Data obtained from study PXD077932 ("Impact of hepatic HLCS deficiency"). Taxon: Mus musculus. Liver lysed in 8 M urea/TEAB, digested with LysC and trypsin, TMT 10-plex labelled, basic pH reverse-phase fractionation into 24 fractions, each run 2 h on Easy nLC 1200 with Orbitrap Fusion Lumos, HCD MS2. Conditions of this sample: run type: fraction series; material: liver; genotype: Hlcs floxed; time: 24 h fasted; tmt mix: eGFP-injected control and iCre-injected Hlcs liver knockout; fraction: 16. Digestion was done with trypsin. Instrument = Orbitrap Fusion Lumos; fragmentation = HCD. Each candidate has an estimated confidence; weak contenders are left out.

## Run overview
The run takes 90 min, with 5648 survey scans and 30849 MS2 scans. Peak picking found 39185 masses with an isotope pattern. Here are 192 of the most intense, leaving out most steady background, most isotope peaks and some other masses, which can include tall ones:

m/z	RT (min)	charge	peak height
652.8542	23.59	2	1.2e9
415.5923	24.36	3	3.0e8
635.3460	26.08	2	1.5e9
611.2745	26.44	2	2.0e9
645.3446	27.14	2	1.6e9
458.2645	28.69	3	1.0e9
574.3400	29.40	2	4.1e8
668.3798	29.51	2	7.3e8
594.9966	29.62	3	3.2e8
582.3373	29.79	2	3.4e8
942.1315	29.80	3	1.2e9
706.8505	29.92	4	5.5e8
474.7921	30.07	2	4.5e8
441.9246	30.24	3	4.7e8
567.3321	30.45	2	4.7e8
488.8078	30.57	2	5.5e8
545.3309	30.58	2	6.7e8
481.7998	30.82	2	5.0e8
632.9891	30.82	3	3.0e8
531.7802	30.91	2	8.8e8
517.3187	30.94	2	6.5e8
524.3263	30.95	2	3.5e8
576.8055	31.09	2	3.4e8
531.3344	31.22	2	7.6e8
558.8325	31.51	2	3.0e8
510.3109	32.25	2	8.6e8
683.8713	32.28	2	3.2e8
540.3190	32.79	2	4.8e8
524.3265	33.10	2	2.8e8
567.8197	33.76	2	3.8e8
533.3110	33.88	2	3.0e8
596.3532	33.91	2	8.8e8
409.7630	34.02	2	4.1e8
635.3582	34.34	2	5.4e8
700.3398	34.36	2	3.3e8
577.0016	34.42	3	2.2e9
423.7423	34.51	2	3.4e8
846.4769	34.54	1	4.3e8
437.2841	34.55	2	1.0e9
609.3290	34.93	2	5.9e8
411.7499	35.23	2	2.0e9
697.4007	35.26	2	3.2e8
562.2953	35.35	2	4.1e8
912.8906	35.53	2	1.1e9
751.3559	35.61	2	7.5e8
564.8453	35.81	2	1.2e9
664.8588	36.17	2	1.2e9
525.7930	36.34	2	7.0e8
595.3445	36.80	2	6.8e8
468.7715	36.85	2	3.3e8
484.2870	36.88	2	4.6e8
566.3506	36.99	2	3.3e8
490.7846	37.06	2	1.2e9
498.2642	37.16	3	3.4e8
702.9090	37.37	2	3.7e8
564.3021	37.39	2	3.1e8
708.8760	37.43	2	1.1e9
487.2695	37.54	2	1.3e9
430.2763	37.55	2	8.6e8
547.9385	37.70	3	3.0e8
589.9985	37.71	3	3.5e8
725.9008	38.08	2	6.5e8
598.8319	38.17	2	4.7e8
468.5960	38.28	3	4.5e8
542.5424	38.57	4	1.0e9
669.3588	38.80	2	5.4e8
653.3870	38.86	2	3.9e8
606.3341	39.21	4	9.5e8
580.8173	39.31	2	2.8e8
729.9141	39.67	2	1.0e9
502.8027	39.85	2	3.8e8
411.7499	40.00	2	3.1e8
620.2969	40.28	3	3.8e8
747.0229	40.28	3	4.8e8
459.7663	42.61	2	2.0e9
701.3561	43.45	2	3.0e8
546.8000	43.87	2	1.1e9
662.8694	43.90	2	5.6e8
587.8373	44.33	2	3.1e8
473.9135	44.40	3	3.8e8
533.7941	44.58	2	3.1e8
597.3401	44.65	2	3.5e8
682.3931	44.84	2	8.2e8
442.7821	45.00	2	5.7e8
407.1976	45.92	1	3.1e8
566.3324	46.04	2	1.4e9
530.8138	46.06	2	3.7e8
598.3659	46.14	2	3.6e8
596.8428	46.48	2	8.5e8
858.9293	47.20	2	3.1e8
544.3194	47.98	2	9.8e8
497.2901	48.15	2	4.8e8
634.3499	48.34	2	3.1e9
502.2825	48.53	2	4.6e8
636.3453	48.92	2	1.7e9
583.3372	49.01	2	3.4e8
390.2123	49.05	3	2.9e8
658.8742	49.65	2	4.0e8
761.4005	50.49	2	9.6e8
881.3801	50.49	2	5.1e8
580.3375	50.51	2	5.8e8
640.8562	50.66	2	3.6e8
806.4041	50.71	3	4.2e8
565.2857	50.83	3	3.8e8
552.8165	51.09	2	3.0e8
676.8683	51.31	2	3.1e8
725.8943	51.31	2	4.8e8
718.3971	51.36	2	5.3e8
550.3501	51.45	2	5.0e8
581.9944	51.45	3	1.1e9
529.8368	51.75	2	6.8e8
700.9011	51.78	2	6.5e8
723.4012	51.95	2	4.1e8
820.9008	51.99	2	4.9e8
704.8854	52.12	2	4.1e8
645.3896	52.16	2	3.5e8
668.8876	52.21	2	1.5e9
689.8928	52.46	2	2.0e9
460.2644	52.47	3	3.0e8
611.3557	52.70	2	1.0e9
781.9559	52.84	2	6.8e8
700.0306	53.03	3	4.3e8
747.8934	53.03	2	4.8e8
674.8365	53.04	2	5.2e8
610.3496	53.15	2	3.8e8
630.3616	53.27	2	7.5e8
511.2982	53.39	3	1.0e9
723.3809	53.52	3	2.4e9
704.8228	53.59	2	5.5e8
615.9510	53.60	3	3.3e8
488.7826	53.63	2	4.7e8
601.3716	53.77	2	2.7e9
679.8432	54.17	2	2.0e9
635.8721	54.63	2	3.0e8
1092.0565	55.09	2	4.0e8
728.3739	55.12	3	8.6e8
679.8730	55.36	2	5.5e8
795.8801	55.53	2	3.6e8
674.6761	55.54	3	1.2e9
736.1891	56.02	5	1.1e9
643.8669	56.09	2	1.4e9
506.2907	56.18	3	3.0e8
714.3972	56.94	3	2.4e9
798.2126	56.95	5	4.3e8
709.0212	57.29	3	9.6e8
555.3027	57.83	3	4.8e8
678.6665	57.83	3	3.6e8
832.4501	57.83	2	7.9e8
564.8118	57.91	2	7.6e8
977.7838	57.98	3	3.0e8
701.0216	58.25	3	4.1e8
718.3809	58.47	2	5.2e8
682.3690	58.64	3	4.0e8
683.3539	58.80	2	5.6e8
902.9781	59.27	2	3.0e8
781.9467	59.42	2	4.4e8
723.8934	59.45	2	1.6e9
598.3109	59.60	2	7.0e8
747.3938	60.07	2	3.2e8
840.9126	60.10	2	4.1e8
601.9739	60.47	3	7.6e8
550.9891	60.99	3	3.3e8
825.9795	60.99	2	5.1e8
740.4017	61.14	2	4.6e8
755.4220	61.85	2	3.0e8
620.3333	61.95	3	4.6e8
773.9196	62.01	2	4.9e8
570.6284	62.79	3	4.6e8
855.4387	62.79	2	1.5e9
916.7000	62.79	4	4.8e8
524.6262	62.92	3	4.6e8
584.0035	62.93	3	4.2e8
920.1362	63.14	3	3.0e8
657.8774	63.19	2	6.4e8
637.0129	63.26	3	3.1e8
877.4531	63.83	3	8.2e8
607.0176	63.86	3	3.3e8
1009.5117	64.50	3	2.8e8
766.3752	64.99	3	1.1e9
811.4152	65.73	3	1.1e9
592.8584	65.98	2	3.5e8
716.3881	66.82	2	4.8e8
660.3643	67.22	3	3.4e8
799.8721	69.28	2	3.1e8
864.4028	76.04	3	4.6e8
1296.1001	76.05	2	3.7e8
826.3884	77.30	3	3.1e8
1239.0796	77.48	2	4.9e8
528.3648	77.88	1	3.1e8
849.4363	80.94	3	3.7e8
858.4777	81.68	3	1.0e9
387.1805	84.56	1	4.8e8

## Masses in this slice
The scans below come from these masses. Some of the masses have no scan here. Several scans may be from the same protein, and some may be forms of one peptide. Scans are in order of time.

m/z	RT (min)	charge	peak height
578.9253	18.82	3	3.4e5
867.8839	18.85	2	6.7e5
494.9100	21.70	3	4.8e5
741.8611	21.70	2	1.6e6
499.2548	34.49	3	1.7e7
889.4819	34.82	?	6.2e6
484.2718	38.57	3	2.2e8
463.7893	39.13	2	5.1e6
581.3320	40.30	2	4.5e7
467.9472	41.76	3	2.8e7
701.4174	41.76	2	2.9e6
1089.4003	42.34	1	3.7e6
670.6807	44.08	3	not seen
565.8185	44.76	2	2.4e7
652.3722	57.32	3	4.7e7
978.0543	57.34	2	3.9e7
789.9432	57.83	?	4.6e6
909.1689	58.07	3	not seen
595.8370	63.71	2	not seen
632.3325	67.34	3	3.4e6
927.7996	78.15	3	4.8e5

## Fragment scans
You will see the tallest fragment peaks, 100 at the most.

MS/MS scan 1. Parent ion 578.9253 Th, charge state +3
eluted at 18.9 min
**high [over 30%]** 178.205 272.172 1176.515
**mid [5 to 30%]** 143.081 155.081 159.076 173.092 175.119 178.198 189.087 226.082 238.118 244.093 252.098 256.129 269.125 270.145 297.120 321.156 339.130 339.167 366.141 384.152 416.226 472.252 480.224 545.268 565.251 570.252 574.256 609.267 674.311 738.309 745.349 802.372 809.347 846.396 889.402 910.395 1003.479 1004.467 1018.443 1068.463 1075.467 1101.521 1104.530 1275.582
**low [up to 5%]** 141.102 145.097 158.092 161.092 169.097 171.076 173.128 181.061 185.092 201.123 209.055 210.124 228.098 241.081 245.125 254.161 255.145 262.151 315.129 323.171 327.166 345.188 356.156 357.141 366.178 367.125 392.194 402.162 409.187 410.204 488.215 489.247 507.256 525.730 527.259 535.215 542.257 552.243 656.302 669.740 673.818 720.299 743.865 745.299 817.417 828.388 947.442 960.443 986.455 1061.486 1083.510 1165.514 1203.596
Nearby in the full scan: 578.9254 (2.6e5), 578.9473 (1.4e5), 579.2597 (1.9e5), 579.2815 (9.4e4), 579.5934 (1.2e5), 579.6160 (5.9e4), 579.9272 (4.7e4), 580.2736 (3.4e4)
Candidates:
1. ENASPAPGTTAEEAM(ox)SR (very strong)
Source protein: Large proline-rich protein BAG6 (Bag6, Q9Z1R2)
Fragment assignments: {"y1-NH3+": 158.092, "y1+": 175.119, "b2-H2O+": 226.082, "int. ASP-H2O": 238.118, "b2+": 244.093, "y2-NH3+": 245.125, "int. ASP": 256.129, "y2+": 262.151, "b3-H2O+": 297.120, "b3+": 315.129, "int. PAPG": 323.171, "int. ASPA": 327.166, "y3-CH4SO+": 345.188, "b4-H2O+": 384.152, "b4+": 402.162, "y3+": 409.187, "y4-CH4SO+": 416.226, "y4+": 480.224, "y10-H2O++": 525.730, "a6+": 542.257, "y5-CH4SO+": 545.268, "b6-H2O+": 552.243, "b6+": 570.252, "y11-H2O++": 574.256, "y5+": 609.267, "y6-CH4SO+": 674.311, "y6-H2O+": 720.299, "y6+": 738.309, "y7-CH4SO+": 745.349, "y7+": 809.347, "y8-CH4SO+": 846.396, "y8+": 910.395, "y9-CH4SO+": 947.442, "y10-CH4SO+": 1004.467, "y10+": 1068.463, "y11-CH4SO+": 1101.521, "y11+": 1165.514}

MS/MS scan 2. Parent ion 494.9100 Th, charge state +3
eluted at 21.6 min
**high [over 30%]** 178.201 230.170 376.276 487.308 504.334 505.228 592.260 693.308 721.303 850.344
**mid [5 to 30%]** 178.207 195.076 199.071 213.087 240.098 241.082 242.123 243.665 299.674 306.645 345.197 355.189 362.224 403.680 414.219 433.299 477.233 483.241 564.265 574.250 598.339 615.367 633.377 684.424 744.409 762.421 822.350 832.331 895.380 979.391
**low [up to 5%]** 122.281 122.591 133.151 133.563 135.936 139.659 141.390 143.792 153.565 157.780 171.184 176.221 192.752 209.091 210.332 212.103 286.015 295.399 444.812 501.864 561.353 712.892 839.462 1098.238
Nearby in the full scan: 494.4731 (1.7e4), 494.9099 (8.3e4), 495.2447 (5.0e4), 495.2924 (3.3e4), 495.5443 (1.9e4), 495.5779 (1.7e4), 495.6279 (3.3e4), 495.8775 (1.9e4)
Candidates:
1. (tmt)-DC(cam)SEEEQK(tmt) (very strong)
Source protein: Ubiquitin carboxyl-terminal hydrolase MINDY-3 (Mindy3, Q9CV28)
Fragment assignments: {"whole tag": 230.170, "b1+": 345.197, "y1+": 376.276, "a2+": 477.233, "y2-NH3+": 487.308, "y2+": 504.334, "b2+": 505.228, "a3+": 564.265, "b3-H2O+": 574.250, "b3+": 592.260, "y3-H2O+": 615.367, "y3+": 633.377, "a4+": 693.308, "b4+": 721.303, "y4-H2O+": 744.409, "y4+": 762.421, "a5+": 822.350, "b5-H2O+": 832.331, "b5+": 850.344, "b6+": 979.391}

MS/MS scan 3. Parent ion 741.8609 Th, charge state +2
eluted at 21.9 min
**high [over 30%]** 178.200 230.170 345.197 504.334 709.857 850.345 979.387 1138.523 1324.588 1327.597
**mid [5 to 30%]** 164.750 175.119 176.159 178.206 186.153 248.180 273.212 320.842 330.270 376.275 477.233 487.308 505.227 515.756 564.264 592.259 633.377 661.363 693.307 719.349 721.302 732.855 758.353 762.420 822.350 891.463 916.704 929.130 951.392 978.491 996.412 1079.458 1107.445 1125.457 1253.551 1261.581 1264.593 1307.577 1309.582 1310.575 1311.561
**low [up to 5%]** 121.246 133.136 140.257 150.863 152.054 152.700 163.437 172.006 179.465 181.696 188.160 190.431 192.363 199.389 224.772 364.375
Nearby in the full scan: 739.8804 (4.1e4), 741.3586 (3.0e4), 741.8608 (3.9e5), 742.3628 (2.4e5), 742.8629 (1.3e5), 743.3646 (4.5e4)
Same neutral mass as scan 2, at another charge and at about the same time. Shared peaks include that scan's b3+, b4+, b5+, b6+, y1+, y2+, y3+ and y4+.
Candidates:
1. (tmt)-DC(cam)SEEEQK(tmt) (very strong)
Source protein: Ubiquitin carboxyl-terminal hydrolase MINDY-3 (Mindy3, Q9CV28)
Fragment assignments: {"whole tag": 230.170, "b1+": 345.197, "y1+": 376.275, "a2+": 477.233, "y2-NH3+": 487.308, "y2+": 504.334, "b2+": 505.227, "a3+": 564.264, "b3+": 592.259, "y3+": 633.377, "a4+": 693.307, "b4+": 721.302, "precursor-H2O++": 732.855, "y4+": 762.420, "a5+": 822.350, "b5+": 850.345, "y5+": 891.463, "a6+": 951.392, "y6+": 978.491, "b6+": 979.387, "b7+": 1107.445, "y7+": 1138.523}

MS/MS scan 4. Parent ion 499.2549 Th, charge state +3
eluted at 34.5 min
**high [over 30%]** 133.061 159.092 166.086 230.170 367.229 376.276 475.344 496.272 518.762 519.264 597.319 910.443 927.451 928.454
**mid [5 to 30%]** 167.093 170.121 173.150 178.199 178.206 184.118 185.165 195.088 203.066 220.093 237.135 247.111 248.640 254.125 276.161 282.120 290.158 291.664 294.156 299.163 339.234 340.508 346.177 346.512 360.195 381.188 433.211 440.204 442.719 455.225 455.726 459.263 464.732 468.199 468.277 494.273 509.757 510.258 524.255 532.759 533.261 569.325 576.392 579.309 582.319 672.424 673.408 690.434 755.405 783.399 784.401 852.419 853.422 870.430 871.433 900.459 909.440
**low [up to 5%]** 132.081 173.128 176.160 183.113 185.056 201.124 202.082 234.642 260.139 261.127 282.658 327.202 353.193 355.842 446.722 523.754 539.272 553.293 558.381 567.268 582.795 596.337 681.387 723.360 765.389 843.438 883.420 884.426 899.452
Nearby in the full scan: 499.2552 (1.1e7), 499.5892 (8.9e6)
Candidates:
1. (tmt)-HETWSGHVISN (very strong)
Source protein: Calcium-regulated heat stable protein 1 (Carhsp1, Q9CR86)
Fragment assignments: {"y1+": 133.061, "immonium W": 159.092, "b1++": 184.118, "y2-H2O+": 202.082, "y2-NH3+": 203.066, "y2+": 220.093, "whole tag": 230.170, "b2++": 248.640, "int. SGH": 282.120, "b3-H2O++": 290.158, "int. GHV": 294.156, "b3++": 299.163, "a1+": 339.234, "b1+": 367.229, "int. SGHV": 381.188, "b6-H2O++": 455.225, "int. WSGH": 468.199, "a2+": 468.277, "b2+": 496.272, "b7-H2O++": 523.754, "b7++": 532.759, "a3+": 569.325, "b3-H2O+": 579.309, "b3+": 597.319, "a4+": 755.405, "b4-H2O+": 765.389, "b4+": 783.399, "b5-H2O+": 852.419, "b5+": 870.430, "a6+": 899.452, "b6-H2O+": 909.440, "b6+": 927.451}

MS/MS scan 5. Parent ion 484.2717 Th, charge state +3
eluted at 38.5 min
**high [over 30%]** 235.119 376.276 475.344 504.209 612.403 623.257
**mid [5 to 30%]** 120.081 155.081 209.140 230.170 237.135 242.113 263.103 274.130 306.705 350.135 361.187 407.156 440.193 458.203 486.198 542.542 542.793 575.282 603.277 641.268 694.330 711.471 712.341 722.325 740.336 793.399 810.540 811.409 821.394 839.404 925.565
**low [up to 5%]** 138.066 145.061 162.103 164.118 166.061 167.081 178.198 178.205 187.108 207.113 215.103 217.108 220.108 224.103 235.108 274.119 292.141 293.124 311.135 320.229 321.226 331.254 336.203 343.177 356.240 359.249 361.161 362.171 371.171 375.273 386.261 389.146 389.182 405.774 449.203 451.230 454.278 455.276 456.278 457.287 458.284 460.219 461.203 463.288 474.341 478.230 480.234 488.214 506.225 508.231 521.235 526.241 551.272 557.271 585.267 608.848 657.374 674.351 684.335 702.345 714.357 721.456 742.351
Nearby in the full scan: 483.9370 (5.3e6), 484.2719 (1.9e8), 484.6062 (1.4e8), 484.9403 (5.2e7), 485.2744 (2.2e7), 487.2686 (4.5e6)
Candidates:
1. HPGSFDVVHVK(tmt) (very strong)
Source protein: Small ribosomal subunit protein eS4 (Rps4x, P62702)
Fragment assignments: {"immonium F": 120.081, "int. GS": 145.061, "int. PG": 155.081, "int. DV-CO": 187.108, "int. SF-CO": 207.113, "int. VH-CO": 209.140, "int. DV": 215.103, "b2-H2O+": 217.108, "int. PGS-H2O": 224.103, "whole tag": 230.170, "int. SF": 235.108, "b2+": 235.119, "int. VH": 237.135, "int. PGS": 242.113, "int. FD": 263.103, "b3-H2O+": 274.130, "b3+": 292.141, "y3++": 306.705, "int. VVH": 336.203, "int. SFD": 350.135, "y4++": 356.240, "y1-NH3+": 359.249, "b4-H2O+": 361.161, "int. FDV": 362.171, "y1+": 376.276, "int. PGSF": 389.182, "y5++": 405.774, "int. GSFD": 407.156, "int. SFDV": 449.203, "int. DVVH": 451.230, "y6-H2O++": 454.278, "y6++": 463.288, "y2+": 475.344, "int. PGSFD": 504.209, "b5-H2O+": 508.231, "b5+": 526.241, "int. PGSFDV": 603.277, "y9++": 608.848, "y3+": 612.403, "b6-H2O+": 623.257, "b6+": 641.268, "y10++": 657.374, "y4+": 711.471, "a7+": 712.341, "b7-H2O+": 722.325, "b7+": 740.336, "y5+": 810.540, "a8+": 811.409, "b8-H2O+": 821.394, "b8+": 839.404, "y6+": 925.565}

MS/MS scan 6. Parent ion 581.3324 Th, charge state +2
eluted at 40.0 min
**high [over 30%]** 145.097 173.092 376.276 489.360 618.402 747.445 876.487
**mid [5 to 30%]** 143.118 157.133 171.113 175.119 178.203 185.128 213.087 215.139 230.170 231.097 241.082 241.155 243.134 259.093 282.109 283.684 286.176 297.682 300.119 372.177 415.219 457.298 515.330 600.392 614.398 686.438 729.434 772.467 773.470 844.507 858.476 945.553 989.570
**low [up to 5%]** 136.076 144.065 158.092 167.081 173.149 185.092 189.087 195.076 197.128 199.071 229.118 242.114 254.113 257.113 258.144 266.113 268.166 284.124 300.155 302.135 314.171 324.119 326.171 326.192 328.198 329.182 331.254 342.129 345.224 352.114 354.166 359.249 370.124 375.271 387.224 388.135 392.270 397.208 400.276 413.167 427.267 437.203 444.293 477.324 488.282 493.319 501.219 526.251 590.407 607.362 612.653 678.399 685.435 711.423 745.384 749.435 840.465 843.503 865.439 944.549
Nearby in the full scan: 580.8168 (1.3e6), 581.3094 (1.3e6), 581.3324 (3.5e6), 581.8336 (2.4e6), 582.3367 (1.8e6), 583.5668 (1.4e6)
Candidates:
1. TALEEEIK(tmt) (very strong)
Source protein: Ras GTPase-activating-like protein IQGAP2 (Iqgap2, Q3UQ44)
Fragment assignments: {"a2+": 145.097, "int. AL-CO": 157.133, "b2+": 173.092, "int. AL": 185.128, "int. LE-CO": 215.139, "whole tag": 230.170, "int. EE-CO": 231.097, "int. EE-H2O": 241.082, "int. LE": 243.134, "int. EE": 259.093, "b3-H2O+": 268.166, "b3+": 286.176, "int. ALE": 314.171, "int. LEE-H2O": 354.166, "y1-NH3+": 359.249, "int. EEE-H2O": 370.124, "int. LEE": 372.177, "y1+": 376.276, "a4+": 387.224, "int. EEE": 388.135, "b4-H2O+": 397.208, "b4+": 415.219, "y2+": 489.360, "int. LEEE": 501.219, "b5-H2O+": 526.251, "y3-H2O+": 600.392, "y3+": 618.402, "y4-H2O+": 729.434, "y4+": 747.445, "y5-H2O+": 858.476, "y5+": 876.487, "y6+": 989.570}

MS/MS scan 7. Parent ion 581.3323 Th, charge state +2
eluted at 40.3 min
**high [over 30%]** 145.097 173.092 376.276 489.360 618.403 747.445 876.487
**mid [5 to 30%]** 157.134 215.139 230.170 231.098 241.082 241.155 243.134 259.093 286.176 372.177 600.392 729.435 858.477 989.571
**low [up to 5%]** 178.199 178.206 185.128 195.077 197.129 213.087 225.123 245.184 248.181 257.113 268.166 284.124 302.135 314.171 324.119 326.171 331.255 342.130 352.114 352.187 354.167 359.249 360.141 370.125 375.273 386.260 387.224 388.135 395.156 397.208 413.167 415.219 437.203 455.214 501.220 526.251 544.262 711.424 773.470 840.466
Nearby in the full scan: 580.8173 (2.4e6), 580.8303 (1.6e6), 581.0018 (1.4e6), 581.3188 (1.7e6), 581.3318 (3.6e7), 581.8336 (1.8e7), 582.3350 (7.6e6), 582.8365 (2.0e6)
The same precursor as scan 6 and at about the same time. Shared peaks include scan 6's b3+, b4+, y1+, y2+, y3+, y4+, y5+ and y6+.
Candidates:
1. TALEEEIK(tmt) (very strong)
Source protein: Ras GTPase-activating-like protein IQGAP2 (Iqgap2, Q3UQ44)
Fragment assignments: {"a2+": 145.097, "int. AL-CO": 157.134, "b2+": 173.092, "int. AL": 185.128, "int. LE-CO": 215.139, "int. LE-H2O": 225.123, "whole tag": 230.170, "int. EE-CO": 231.098, "int. EE-H2O": 241.082, "int. LE": 243.134, "int. EE": 259.093, "b3-H2O+": 268.166, "b3+": 286.176, "int. ALE": 314.171, "int. LEE-H2O": 354.167, "y1-NH3+": 359.249, "int. EEE-H2O": 370.125, "int. LEE": 372.177, "y1+": 376.276, "a4+": 387.224, "int. EEE": 388.135, "b4-H2O+": 397.208, "b4+": 415.219, "y2+": 489.360, "int. LEEE": 501.220, "b5-H2O+": 526.251, "b5+": 544.262, "y3-H2O+": 600.392, "y3+": 618.403, "y4-H2O+": 729.435, "y4+": 747.445, "y5-H2O+": 858.477, "y5+": 876.487, "y6+": 989.571}

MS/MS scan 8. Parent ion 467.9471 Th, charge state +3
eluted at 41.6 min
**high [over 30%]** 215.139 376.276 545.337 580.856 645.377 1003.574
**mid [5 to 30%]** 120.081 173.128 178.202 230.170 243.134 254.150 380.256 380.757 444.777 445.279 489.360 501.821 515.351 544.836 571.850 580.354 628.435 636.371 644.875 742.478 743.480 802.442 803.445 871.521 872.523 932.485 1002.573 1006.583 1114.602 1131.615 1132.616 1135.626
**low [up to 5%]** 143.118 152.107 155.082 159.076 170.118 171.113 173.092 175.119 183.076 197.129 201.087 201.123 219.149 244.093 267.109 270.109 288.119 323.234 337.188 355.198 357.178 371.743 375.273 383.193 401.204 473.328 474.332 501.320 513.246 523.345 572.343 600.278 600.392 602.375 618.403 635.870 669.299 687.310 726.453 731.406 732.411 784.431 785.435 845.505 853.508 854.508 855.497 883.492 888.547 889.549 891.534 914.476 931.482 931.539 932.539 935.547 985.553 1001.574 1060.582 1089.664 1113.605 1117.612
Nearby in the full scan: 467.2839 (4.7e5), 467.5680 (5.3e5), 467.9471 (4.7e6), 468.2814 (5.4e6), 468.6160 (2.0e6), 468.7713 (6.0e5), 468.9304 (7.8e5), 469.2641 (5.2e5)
Candidates:
1. LEASIENLRK(tmt) (very strong)
Source protein: Ras GTPase-activating-like protein IQGAP2 (Iqgap2, Q3UQ44)
Fragment assignments: {"a2+": 215.139, "whole tag": 230.170, "b2+": 243.134, "int. EAS-H2O": 270.109, "int. EAS": 288.119, "y3++": 323.234, "int. IEN": 357.178, "y4-NH3++": 371.743, "y1+": 376.276, "y4++": 380.256, "b4-H2O+": 383.193, "b4+": 401.204, "y5++": 444.777, "y6++": 501.320, "y2-NH3+": 515.351, "y7++": 544.836, "y8++": 580.354, "y3-NH3+": 628.435, "y9-H2O++": 635.870, "y9++": 644.875, "y4-NH3+": 742.478, "y5-NH3+": 871.521, "y5+": 888.547}

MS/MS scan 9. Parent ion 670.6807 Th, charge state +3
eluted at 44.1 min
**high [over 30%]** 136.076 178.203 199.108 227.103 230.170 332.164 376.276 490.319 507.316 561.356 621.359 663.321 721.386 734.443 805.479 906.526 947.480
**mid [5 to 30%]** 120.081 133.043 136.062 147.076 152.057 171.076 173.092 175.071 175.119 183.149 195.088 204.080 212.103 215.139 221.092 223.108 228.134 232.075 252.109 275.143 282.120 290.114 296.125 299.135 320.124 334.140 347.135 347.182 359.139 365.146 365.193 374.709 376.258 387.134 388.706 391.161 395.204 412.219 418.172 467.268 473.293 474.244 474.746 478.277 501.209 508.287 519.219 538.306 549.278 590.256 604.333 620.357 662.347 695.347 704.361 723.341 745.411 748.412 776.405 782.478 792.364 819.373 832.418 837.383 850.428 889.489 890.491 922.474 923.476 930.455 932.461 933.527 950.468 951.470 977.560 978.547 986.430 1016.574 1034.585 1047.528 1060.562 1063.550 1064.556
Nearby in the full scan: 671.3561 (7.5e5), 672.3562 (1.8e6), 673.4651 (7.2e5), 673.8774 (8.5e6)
Candidates:
1. SSPSNIHNILPEC(cam)ANK(tmt) (very strong)
Source protein: Ras GTPase-activating-like protein IQGAP2 (Iqgap2, Q3UQ44)
Fragment assignments: {"immonium C(cam)": 133.043, "a2+": 147.076, "b2+": 175.071, "whole tag": 230.170, "int. PSN": 299.135, "int. NIH": 365.193, "y1+": 376.276, "int. PEC(cam)": 387.134, "int. PSNI": 412.219, "y2-NH3+": 473.293, "y6++": 474.244, "int. IHNI": 478.277, "y2+": 490.319, "int. PSNIH": 549.278, "y3+": 561.356, "int. PSNIHN": 663.321, "a7+": 695.347, "y4-NH3+": 704.361, "y4+": 721.386, "b7+": 723.341, "b8-H2O+": 819.373, "y5-H2O+": 832.418, "b8+": 837.383, "y5+": 850.428, "a9+": 922.474, "a9+ isotope": 923.476, "y6-NH3+": 930.455, "b9-H2O+": 932.461, "y6+": 947.480, "b9+": 950.468, "b9+ isotope": 951.470, "y7+": 1060.562, "b10+": 1063.550, "b10+ isotope": 1064.556}

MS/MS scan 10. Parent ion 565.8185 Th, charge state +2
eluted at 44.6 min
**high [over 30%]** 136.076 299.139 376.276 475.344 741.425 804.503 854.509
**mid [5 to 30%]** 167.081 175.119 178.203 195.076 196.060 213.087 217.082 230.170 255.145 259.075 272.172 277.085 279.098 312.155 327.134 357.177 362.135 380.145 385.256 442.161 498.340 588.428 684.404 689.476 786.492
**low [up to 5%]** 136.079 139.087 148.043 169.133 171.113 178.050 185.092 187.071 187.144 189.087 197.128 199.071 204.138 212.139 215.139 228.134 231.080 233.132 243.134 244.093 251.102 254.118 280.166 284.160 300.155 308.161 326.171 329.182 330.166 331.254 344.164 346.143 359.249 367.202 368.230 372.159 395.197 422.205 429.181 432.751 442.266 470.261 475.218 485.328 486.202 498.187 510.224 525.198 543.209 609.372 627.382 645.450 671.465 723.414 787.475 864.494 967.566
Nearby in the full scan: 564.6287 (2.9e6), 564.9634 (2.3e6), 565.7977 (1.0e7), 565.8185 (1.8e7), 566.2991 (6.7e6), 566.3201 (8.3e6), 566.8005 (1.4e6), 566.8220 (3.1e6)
Candidates:
1. YYDTLVK(tmt) (very strong)
Source protein: Ras GTPase-activating-like protein IQGAP2 (Iqgap2, Q3UQ44)
Fragment assignments: {"immonium Y": 136.076, "int. TL-CO": 187.144, "int. DT-CO": 189.087, "int. TL-H2O": 197.128, "int. DT-H2O": 199.071, "int. TL": 215.139, "int. DT": 217.082, "whole tag": 230.170, "int. YD-CO": 251.102, "int. YD": 279.098, "a2+": 299.139, "int. DTL-H2O": 312.155, "b2+": 327.134, "int. DTL": 330.166, "y1-NH3+": 359.249, "int. YDT-H2O": 362.135, "y1+": 376.276, "int. YDT": 380.145, "b3+": 442.161, "y2+": 475.344, "b4-H2O+": 525.198, "b4+": 543.209, "y3+": 588.428, "y4-H2O+": 671.465, "y4+": 689.476, "y5-H2O+": 786.492, "y5-NH3+": 787.475, "y5+": 804.503, "y6+": 967.566}

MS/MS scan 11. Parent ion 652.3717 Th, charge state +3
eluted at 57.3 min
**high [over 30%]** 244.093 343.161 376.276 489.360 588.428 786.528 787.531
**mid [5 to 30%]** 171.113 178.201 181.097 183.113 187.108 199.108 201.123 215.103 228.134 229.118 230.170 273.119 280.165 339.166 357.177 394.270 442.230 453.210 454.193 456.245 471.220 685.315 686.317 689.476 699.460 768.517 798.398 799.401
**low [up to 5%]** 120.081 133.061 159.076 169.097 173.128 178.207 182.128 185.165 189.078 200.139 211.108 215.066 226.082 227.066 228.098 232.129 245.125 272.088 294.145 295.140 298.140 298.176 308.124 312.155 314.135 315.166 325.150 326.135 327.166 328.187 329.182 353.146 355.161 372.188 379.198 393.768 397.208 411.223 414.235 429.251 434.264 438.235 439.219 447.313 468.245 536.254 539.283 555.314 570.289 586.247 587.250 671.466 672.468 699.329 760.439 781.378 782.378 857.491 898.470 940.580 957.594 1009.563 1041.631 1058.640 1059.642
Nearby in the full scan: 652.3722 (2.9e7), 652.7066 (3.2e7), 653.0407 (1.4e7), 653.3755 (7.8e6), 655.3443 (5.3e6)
Candidates:
1. VDQVQDIVTGNPTVIK(tmt) (very strong)
Source protein: Ras GTPase-activating-like protein IQGAP2 (Iqgap2, Q3UQ44)
Fragment assignments: {"int. TG": 159.076, "int. PT-CO": 171.113, "int. VT-CO": 173.128, "int. PT-H2O": 181.097, "int. VT-H2O": 183.113, "a2+": 187.108, "int. PT": 199.108, "int. QV-CO": 200.139, "int. VT": 201.123, "b2+": 215.103, "int. QV": 228.134, "int. DI": 229.118, "whole tag": 230.170, "int. DQ": 244.093, "int. TGN": 273.119, "int. PTV-H2O": 280.165, "int. PTV": 298.176, "a3+": 315.166, "b3-H2O+": 325.150, "b3-NH3+": 326.135, "int. DIV": 328.187, "b3+": 343.161, "int. QDI": 357.177, "int. VTGN": 372.188, "y1+": 376.276, "y5++": 393.768, "a4+": 414.235, "b4+": 442.230, "int. VQDI": 456.245, "int. DQVQ": 471.220, "y2+": 489.360, "b5+": 570.289, "y3+": 588.428, "y4-H2O+": 671.466, "b6+": 685.315, "y4+": 689.476, "y5-H2O+": 768.517, "b7-NH3+": 781.378, "y5+": 786.528, "b7+": 798.398, "b7+ isotope": 799.401, "y7+": 957.594, "y8+": 1058.640, "y8+ isotope": 1059.642}

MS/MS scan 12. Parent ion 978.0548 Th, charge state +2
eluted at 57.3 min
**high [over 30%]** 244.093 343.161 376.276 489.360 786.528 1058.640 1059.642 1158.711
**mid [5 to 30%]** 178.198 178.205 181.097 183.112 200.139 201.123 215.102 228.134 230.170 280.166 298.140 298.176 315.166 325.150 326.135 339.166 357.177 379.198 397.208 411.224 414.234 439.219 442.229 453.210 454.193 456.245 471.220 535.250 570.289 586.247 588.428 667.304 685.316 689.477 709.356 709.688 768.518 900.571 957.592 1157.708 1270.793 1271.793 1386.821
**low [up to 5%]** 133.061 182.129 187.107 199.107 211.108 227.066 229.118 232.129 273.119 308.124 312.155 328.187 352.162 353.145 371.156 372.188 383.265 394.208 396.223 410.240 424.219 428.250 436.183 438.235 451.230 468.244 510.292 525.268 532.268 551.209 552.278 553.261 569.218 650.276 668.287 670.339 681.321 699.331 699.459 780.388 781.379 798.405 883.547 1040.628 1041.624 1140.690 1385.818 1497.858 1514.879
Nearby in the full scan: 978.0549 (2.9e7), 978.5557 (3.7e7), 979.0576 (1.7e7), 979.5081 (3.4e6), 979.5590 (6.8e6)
The same neutral mass as scan 11, at another charge and at about the same time. The peaks in common include that scan's b7+, y1+, y2+, y3+, y4+, y5+, y7+ and y8+.
Candidates:
1. VDQVQDIVTGNPTVIK(tmt) (very strong)
Source protein: Ras GTPase-activating-like protein IQGAP2 (Iqgap2, Q3UQ44)
Fragment assignments: {"int. PT-H2O": 181.097, "int. VT-H2O": 183.112, "a2+": 187.107, "int. PT": 199.107, "int. QV-CO": 200.139, "int. VT": 201.123, "b2+": 215.102, "int. QV": 228.134, "int. DI": 229.118, "whole tag": 230.170, "int. DQ": 244.093, "int. TGN": 273.119, "int. PTV-H2O": 280.166, "int. PTV": 298.176, "a3+": 315.166, "b3-H2O+": 325.150, "b3-NH3+": 326.135, "int. DIV": 328.187, "b3+": 343.161, "int. QDI": 357.177, "int. VTGN": 372.188, "y1+": 376.276, "a4+": 414.234, "b4-H2O+": 424.219, "b4+": 442.229, "int. VQDI": 456.245, "int. DQVQ": 471.220, "y2+": 489.360, "b5-H2O+": 552.278, "b5-NH3+": 553.261, "b5+": 570.289, "y3+": 588.428, "b6-H2O+": 667.304, "b6-NH3+": 668.287, "b6+": 685.316, "y4+": 689.477, "y5-H2O+": 768.518, "b7-H2O+": 780.388, "b7-NH3+": 781.379, "y5+": 786.528, "b7+": 798.405, "y6-NH3+": 883.547, "y6+": 900.571, "y7+": 957.592, "y8-H2O+": 1040.628, "y8-H2O+ isotope": 1041.624, "y8+": 1058.640, "y9-NH3+": 1140.690, "y9+": 1157.708, "y9+ isotope": 1158.711, "y10+": 1270.793, "y11+": 1385.818}

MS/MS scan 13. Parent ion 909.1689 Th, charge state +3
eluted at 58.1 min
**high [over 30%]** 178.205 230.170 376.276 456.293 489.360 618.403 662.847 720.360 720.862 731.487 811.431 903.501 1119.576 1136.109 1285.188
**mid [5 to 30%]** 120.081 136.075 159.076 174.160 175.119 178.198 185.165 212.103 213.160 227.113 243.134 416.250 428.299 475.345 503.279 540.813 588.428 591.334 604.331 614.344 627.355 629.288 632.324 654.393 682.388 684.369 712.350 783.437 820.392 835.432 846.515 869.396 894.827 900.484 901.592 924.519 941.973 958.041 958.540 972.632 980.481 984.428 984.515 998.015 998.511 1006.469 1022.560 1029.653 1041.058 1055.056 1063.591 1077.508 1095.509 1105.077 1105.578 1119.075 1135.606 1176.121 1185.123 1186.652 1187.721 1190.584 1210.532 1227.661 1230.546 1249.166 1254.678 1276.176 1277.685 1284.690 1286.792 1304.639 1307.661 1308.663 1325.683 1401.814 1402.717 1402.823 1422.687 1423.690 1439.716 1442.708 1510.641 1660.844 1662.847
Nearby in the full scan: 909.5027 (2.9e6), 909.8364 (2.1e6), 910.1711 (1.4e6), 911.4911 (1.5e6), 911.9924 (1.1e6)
Candidates:
1. IVSRPEELREDDVGTGAGLLEIK(tmt) (very strong)
Source protein: T-complex protein 1 subunit gamma (Cct3, P80318)
Fragment assignments: {"a2+": 185.165, "b2+": 213.160, "whole tag": 230.170, "y1+": 376.276, "a4+": 428.299, "b4+": 456.293, "y2+": 489.360, "b9++": 540.813, "y3+": 618.403, "a6+": 654.393, "b11++": 662.847, "b6+": 682.388, "b12++": 720.360, "b12++ isotope": 720.862, "y4+": 731.487, "a7+": 783.437, "b7+": 811.431, "y6+": 901.592, "precursor-NH3+++": 903.501, "b8+": 924.519, "y16++": 958.041, "y7+": 972.632, "b19++": 998.015, "y17++": 1022.560, "y8+": 1029.653, "b9-NH3+": 1063.591, "b21++": 1119.075, "y19++": 1135.606, "y19++ isotope": 1136.109, "y10+": 1187.721, "y11+": 1286.792, "b11-NH3+": 1307.661, "b11-NH3+ isotope": 1308.663, "y12+": 1401.814, "y12+ isotope": 1402.823, "b12-NH3+": 1422.687, "b12-NH3+ isotope": 1423.690, "b12+": 1439.716}

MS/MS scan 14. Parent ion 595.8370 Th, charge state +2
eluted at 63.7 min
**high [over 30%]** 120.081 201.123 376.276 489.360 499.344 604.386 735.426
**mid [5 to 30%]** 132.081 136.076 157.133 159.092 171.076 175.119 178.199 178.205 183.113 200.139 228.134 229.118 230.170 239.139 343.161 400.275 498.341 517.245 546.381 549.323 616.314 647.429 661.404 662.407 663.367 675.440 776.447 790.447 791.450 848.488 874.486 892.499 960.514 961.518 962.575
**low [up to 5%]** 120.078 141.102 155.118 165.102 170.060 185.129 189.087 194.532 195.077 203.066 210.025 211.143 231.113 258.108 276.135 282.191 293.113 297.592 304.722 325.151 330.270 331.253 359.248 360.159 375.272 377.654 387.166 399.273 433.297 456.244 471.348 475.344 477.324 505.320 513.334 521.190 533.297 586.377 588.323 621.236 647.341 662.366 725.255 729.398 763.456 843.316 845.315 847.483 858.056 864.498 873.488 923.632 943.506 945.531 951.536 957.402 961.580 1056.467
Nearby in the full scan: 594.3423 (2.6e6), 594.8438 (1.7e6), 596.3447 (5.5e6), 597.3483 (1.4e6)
Candidates:
1. DLNLMDIK(tmt) (very strong)
Source protein: Ras GTPase-activating-like protein IQGAP2 (Iqgap2, Q3UQ44) (or a close relative)
Fragment assignments: {"a2+": 201.123, "b2+": 229.118, "whole tag": 230.170, "b3-H2O+": 325.151, "b3+": 343.161, "y1-NH3+": 359.248, "int. LMD": 360.159, "y1+": 376.276, "b4+": 456.244, "y2-H2O+": 471.348, "y2+": 489.360, "y3-H2O+": 586.377, "y3+": 604.386, "y4+": 735.426, "y6-NH3+": 945.531}

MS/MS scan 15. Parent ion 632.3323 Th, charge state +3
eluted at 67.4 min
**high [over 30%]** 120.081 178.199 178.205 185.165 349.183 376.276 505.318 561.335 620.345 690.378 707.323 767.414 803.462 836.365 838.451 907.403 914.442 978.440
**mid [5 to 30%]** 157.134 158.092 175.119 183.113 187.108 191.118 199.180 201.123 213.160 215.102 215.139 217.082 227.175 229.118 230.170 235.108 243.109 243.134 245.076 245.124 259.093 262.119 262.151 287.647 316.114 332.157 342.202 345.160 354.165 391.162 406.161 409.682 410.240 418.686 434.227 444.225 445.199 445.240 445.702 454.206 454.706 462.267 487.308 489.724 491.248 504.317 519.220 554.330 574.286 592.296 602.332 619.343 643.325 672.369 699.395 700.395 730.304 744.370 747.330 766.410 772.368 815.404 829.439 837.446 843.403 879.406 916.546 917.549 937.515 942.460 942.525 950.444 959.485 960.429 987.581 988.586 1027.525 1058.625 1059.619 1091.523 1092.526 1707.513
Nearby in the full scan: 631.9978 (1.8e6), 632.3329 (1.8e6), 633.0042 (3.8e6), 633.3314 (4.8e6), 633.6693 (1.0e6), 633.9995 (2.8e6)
Candidates:
1. (tmt)-GM(ox)GTDEAAIIEVLSSR via the M+1 peak (very strong)
Source protein: Annexin A13 (Anxa13, Q99JG3)
Fragment assignments: {"y1-NH3+": 158.092, "y1+": 175.119, "int. LS-H2O": 183.113, "int. VL-CO": 185.165, "int. II-CO": 199.180, "int. LS": 201.123, "int. VL": 213.160, "int. IE-CO": 215.139, "int. TD": 217.082, "int. II": 227.175, "int. EV": 229.118, "whole tag": 230.170, "int. IE": 243.134, "int. DE": 245.076, "y2-NH3+": 245.124, "y2+": 262.151, "int. DEA": 316.114, "y3-NH3+": 332.157, "int. IEV": 342.202, "y3+": 349.183, "b2+": 434.227, "y4-NH3+": 445.240, "y4+": 462.267, "b3+": 491.248, "y5+": 561.335, "b4-H2O+": 574.286, "b4+": 592.296, "b5-CH4SO+": 643.325, "y6-H2O+": 672.369, "y6+": 690.378, "b5+": 707.323, "b6-CH4SO+": 772.368, "y7+": 803.462, "b6+": 836.365, "b7-CH4SO+": 843.403, "a7+": 879.406, "b7+": 907.403, "b8-CH4SO+": 914.442, "y8+": 916.546, "y8+ isotope": 917.549, "a8+": 950.444, "b8-H2O+": 960.429, "b8+": 978.440, "y9+": 987.581, "y9+ isotope": 988.586, "b9-CH4SO+": 1027.525, "y10+": 1058.625, "y10+ isotope": 1059.619, "b9+": 1091.523, "b9+ isotope": 1092.526}

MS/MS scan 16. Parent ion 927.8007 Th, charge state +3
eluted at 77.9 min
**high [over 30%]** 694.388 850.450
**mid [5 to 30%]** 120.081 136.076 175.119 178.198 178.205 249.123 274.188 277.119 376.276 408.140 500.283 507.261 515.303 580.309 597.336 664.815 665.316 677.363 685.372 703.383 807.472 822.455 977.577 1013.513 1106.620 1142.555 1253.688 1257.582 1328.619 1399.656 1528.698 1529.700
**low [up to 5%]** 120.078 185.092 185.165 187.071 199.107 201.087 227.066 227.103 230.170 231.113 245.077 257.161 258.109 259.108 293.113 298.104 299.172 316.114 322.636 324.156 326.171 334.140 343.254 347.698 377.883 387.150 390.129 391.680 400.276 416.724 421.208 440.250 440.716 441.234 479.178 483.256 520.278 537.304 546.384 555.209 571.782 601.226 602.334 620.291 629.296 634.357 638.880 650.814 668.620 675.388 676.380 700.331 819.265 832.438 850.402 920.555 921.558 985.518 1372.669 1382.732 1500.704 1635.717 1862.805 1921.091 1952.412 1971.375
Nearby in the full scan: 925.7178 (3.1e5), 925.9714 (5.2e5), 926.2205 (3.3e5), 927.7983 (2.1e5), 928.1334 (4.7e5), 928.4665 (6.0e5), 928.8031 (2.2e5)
Candidates:
1. (tmt)-IGDSTFYEDAAEFEGLLPPPEVR (very strong)
Source protein: Sulfate anion transporter 1 (Slc26a1, P58735)
Fragment assignments: {"immonium F": 120.081, "immonium Y": 136.076, "y1+": 175.119, "int. DA": 187.071, "int. PE-CO": 199.107, "int. AE": 201.087, "int. ED-H2O": 227.066, "int. PE": 227.103, "whole tag": 230.170, "int. TF-H2O": 231.113, "int. ED": 245.077, "int. TF": 249.123, "y2-NH3+": 257.161, "int. DAA": 258.109, "int. EF-H2O": 259.108, "y2+": 274.188, "int. EF": 277.119, "int. YE": 293.113, "int. EDA-H2O": 298.104, "y5++": 299.172, "int. EDA": 316.114, "int. PPE": 324.156, "int. PEV": 326.171, "int. FEG": 334.140, "b1+": 343.254, "y6++": 347.698, "int. EDAA": 387.150, "int. YED-H2O": 390.129, "b2+": 400.276, "int. YED": 408.140, "int. PPPE": 421.208, "int. YEDA": 479.178, "y4-NH3+": 483.256, "y4+": 500.283, "b3+": 515.303, "int. PPPEV": 520.278, "int. FYED": 555.209, "y5-NH3+": 580.309, "y5+": 597.336, "b4+": 602.334, "a5+": 675.388, "y6-H2O+": 676.380, "y6-NH3+": 677.363, "b5-H2O+": 685.372, "y6+": 694.388, "b5+": 703.383, "y7+": 807.472, "a6+": 822.455, "b6-H2O+": 832.438, "b6+": 850.450, "y8+": 920.555, "y8+ isotope": 921.558, "y9+": 977.577, "a7+": 985.518, "b7+": 1013.513, "y10+": 1106.620, "b8+": 1142.555, "y11+": 1253.688, "b9+": 1257.582, "b10+": 1328.619, "y12+": 1382.732, "b11+": 1399.656, "a12+": 1500.704, "b12+": 1528.698, "b12+ isotope": 1529.700}

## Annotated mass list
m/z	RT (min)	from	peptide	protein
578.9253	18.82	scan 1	ENASPAPGTTAEEAM(ox)SR	Bag6
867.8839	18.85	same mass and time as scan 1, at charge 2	ENASPAPGTTAEEAM(ox)SR	Bag6
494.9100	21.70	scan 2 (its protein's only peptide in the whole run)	(tmt)-DC(cam)SEEEQK(tmt)	Mindy3 (rests on one peptide)
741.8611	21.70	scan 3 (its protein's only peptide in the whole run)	(tmt)-DC(cam)SEEEQK(tmt)	Mindy3 (rests on one peptide)
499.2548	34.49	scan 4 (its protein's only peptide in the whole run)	(tmt)-HETWSGHVISN	Carhsp1 (rests on one peptide)
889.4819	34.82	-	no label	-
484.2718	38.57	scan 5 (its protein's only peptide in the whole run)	HPGSFDVVHVK(tmt)	Rps4x (rests on one peptide)
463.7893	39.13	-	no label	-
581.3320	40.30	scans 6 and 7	TALEEEIK(tmt)	Iqgap2
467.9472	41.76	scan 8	LEASIENLRK(tmt)	Iqgap2
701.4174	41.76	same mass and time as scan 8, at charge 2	LEASIENLRK(tmt)	Iqgap2
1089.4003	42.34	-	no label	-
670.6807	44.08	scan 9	SSPSNIHNILPEC(cam)ANK(tmt)	Iqgap2
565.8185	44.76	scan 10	YYDTLVK(tmt)	Iqgap2
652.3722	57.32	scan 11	VDQVQDIVTGNPTVIK(tmt)	Iqgap2
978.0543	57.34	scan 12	VDQVQDIVTGNPTVIK(tmt)	Iqgap2
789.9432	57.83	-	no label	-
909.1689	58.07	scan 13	IVSRPEELREDDVGTGAGLLEIK(tmt)	Cct3
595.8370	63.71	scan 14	DLNLMDIK(tmt)	Iqgap2 (or a close relative)
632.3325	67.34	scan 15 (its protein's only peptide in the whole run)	(tmt)-GM(ox)GTDEAAIIEVLSSR via the M+1 peak	Anxa13 (rests on one peptide)
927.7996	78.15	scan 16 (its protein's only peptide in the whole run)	(tmt)-IGDSTFYEDAAEFEGLLPPPEVR	Slc26a1 (rests on one peptide)

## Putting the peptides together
- Scans 6, 7, 8, 9, 10, 11, 12 and 14: 6 peptides of Ras GTPase-activating-like protein IQGAP2 (Iqgap2, Q3UQ44). These scans cover residues 563-585, 824-831, 941-948, 951-966 and 1044-1053 of its 1575 residues. 1 of the peptides could also come from a close relative.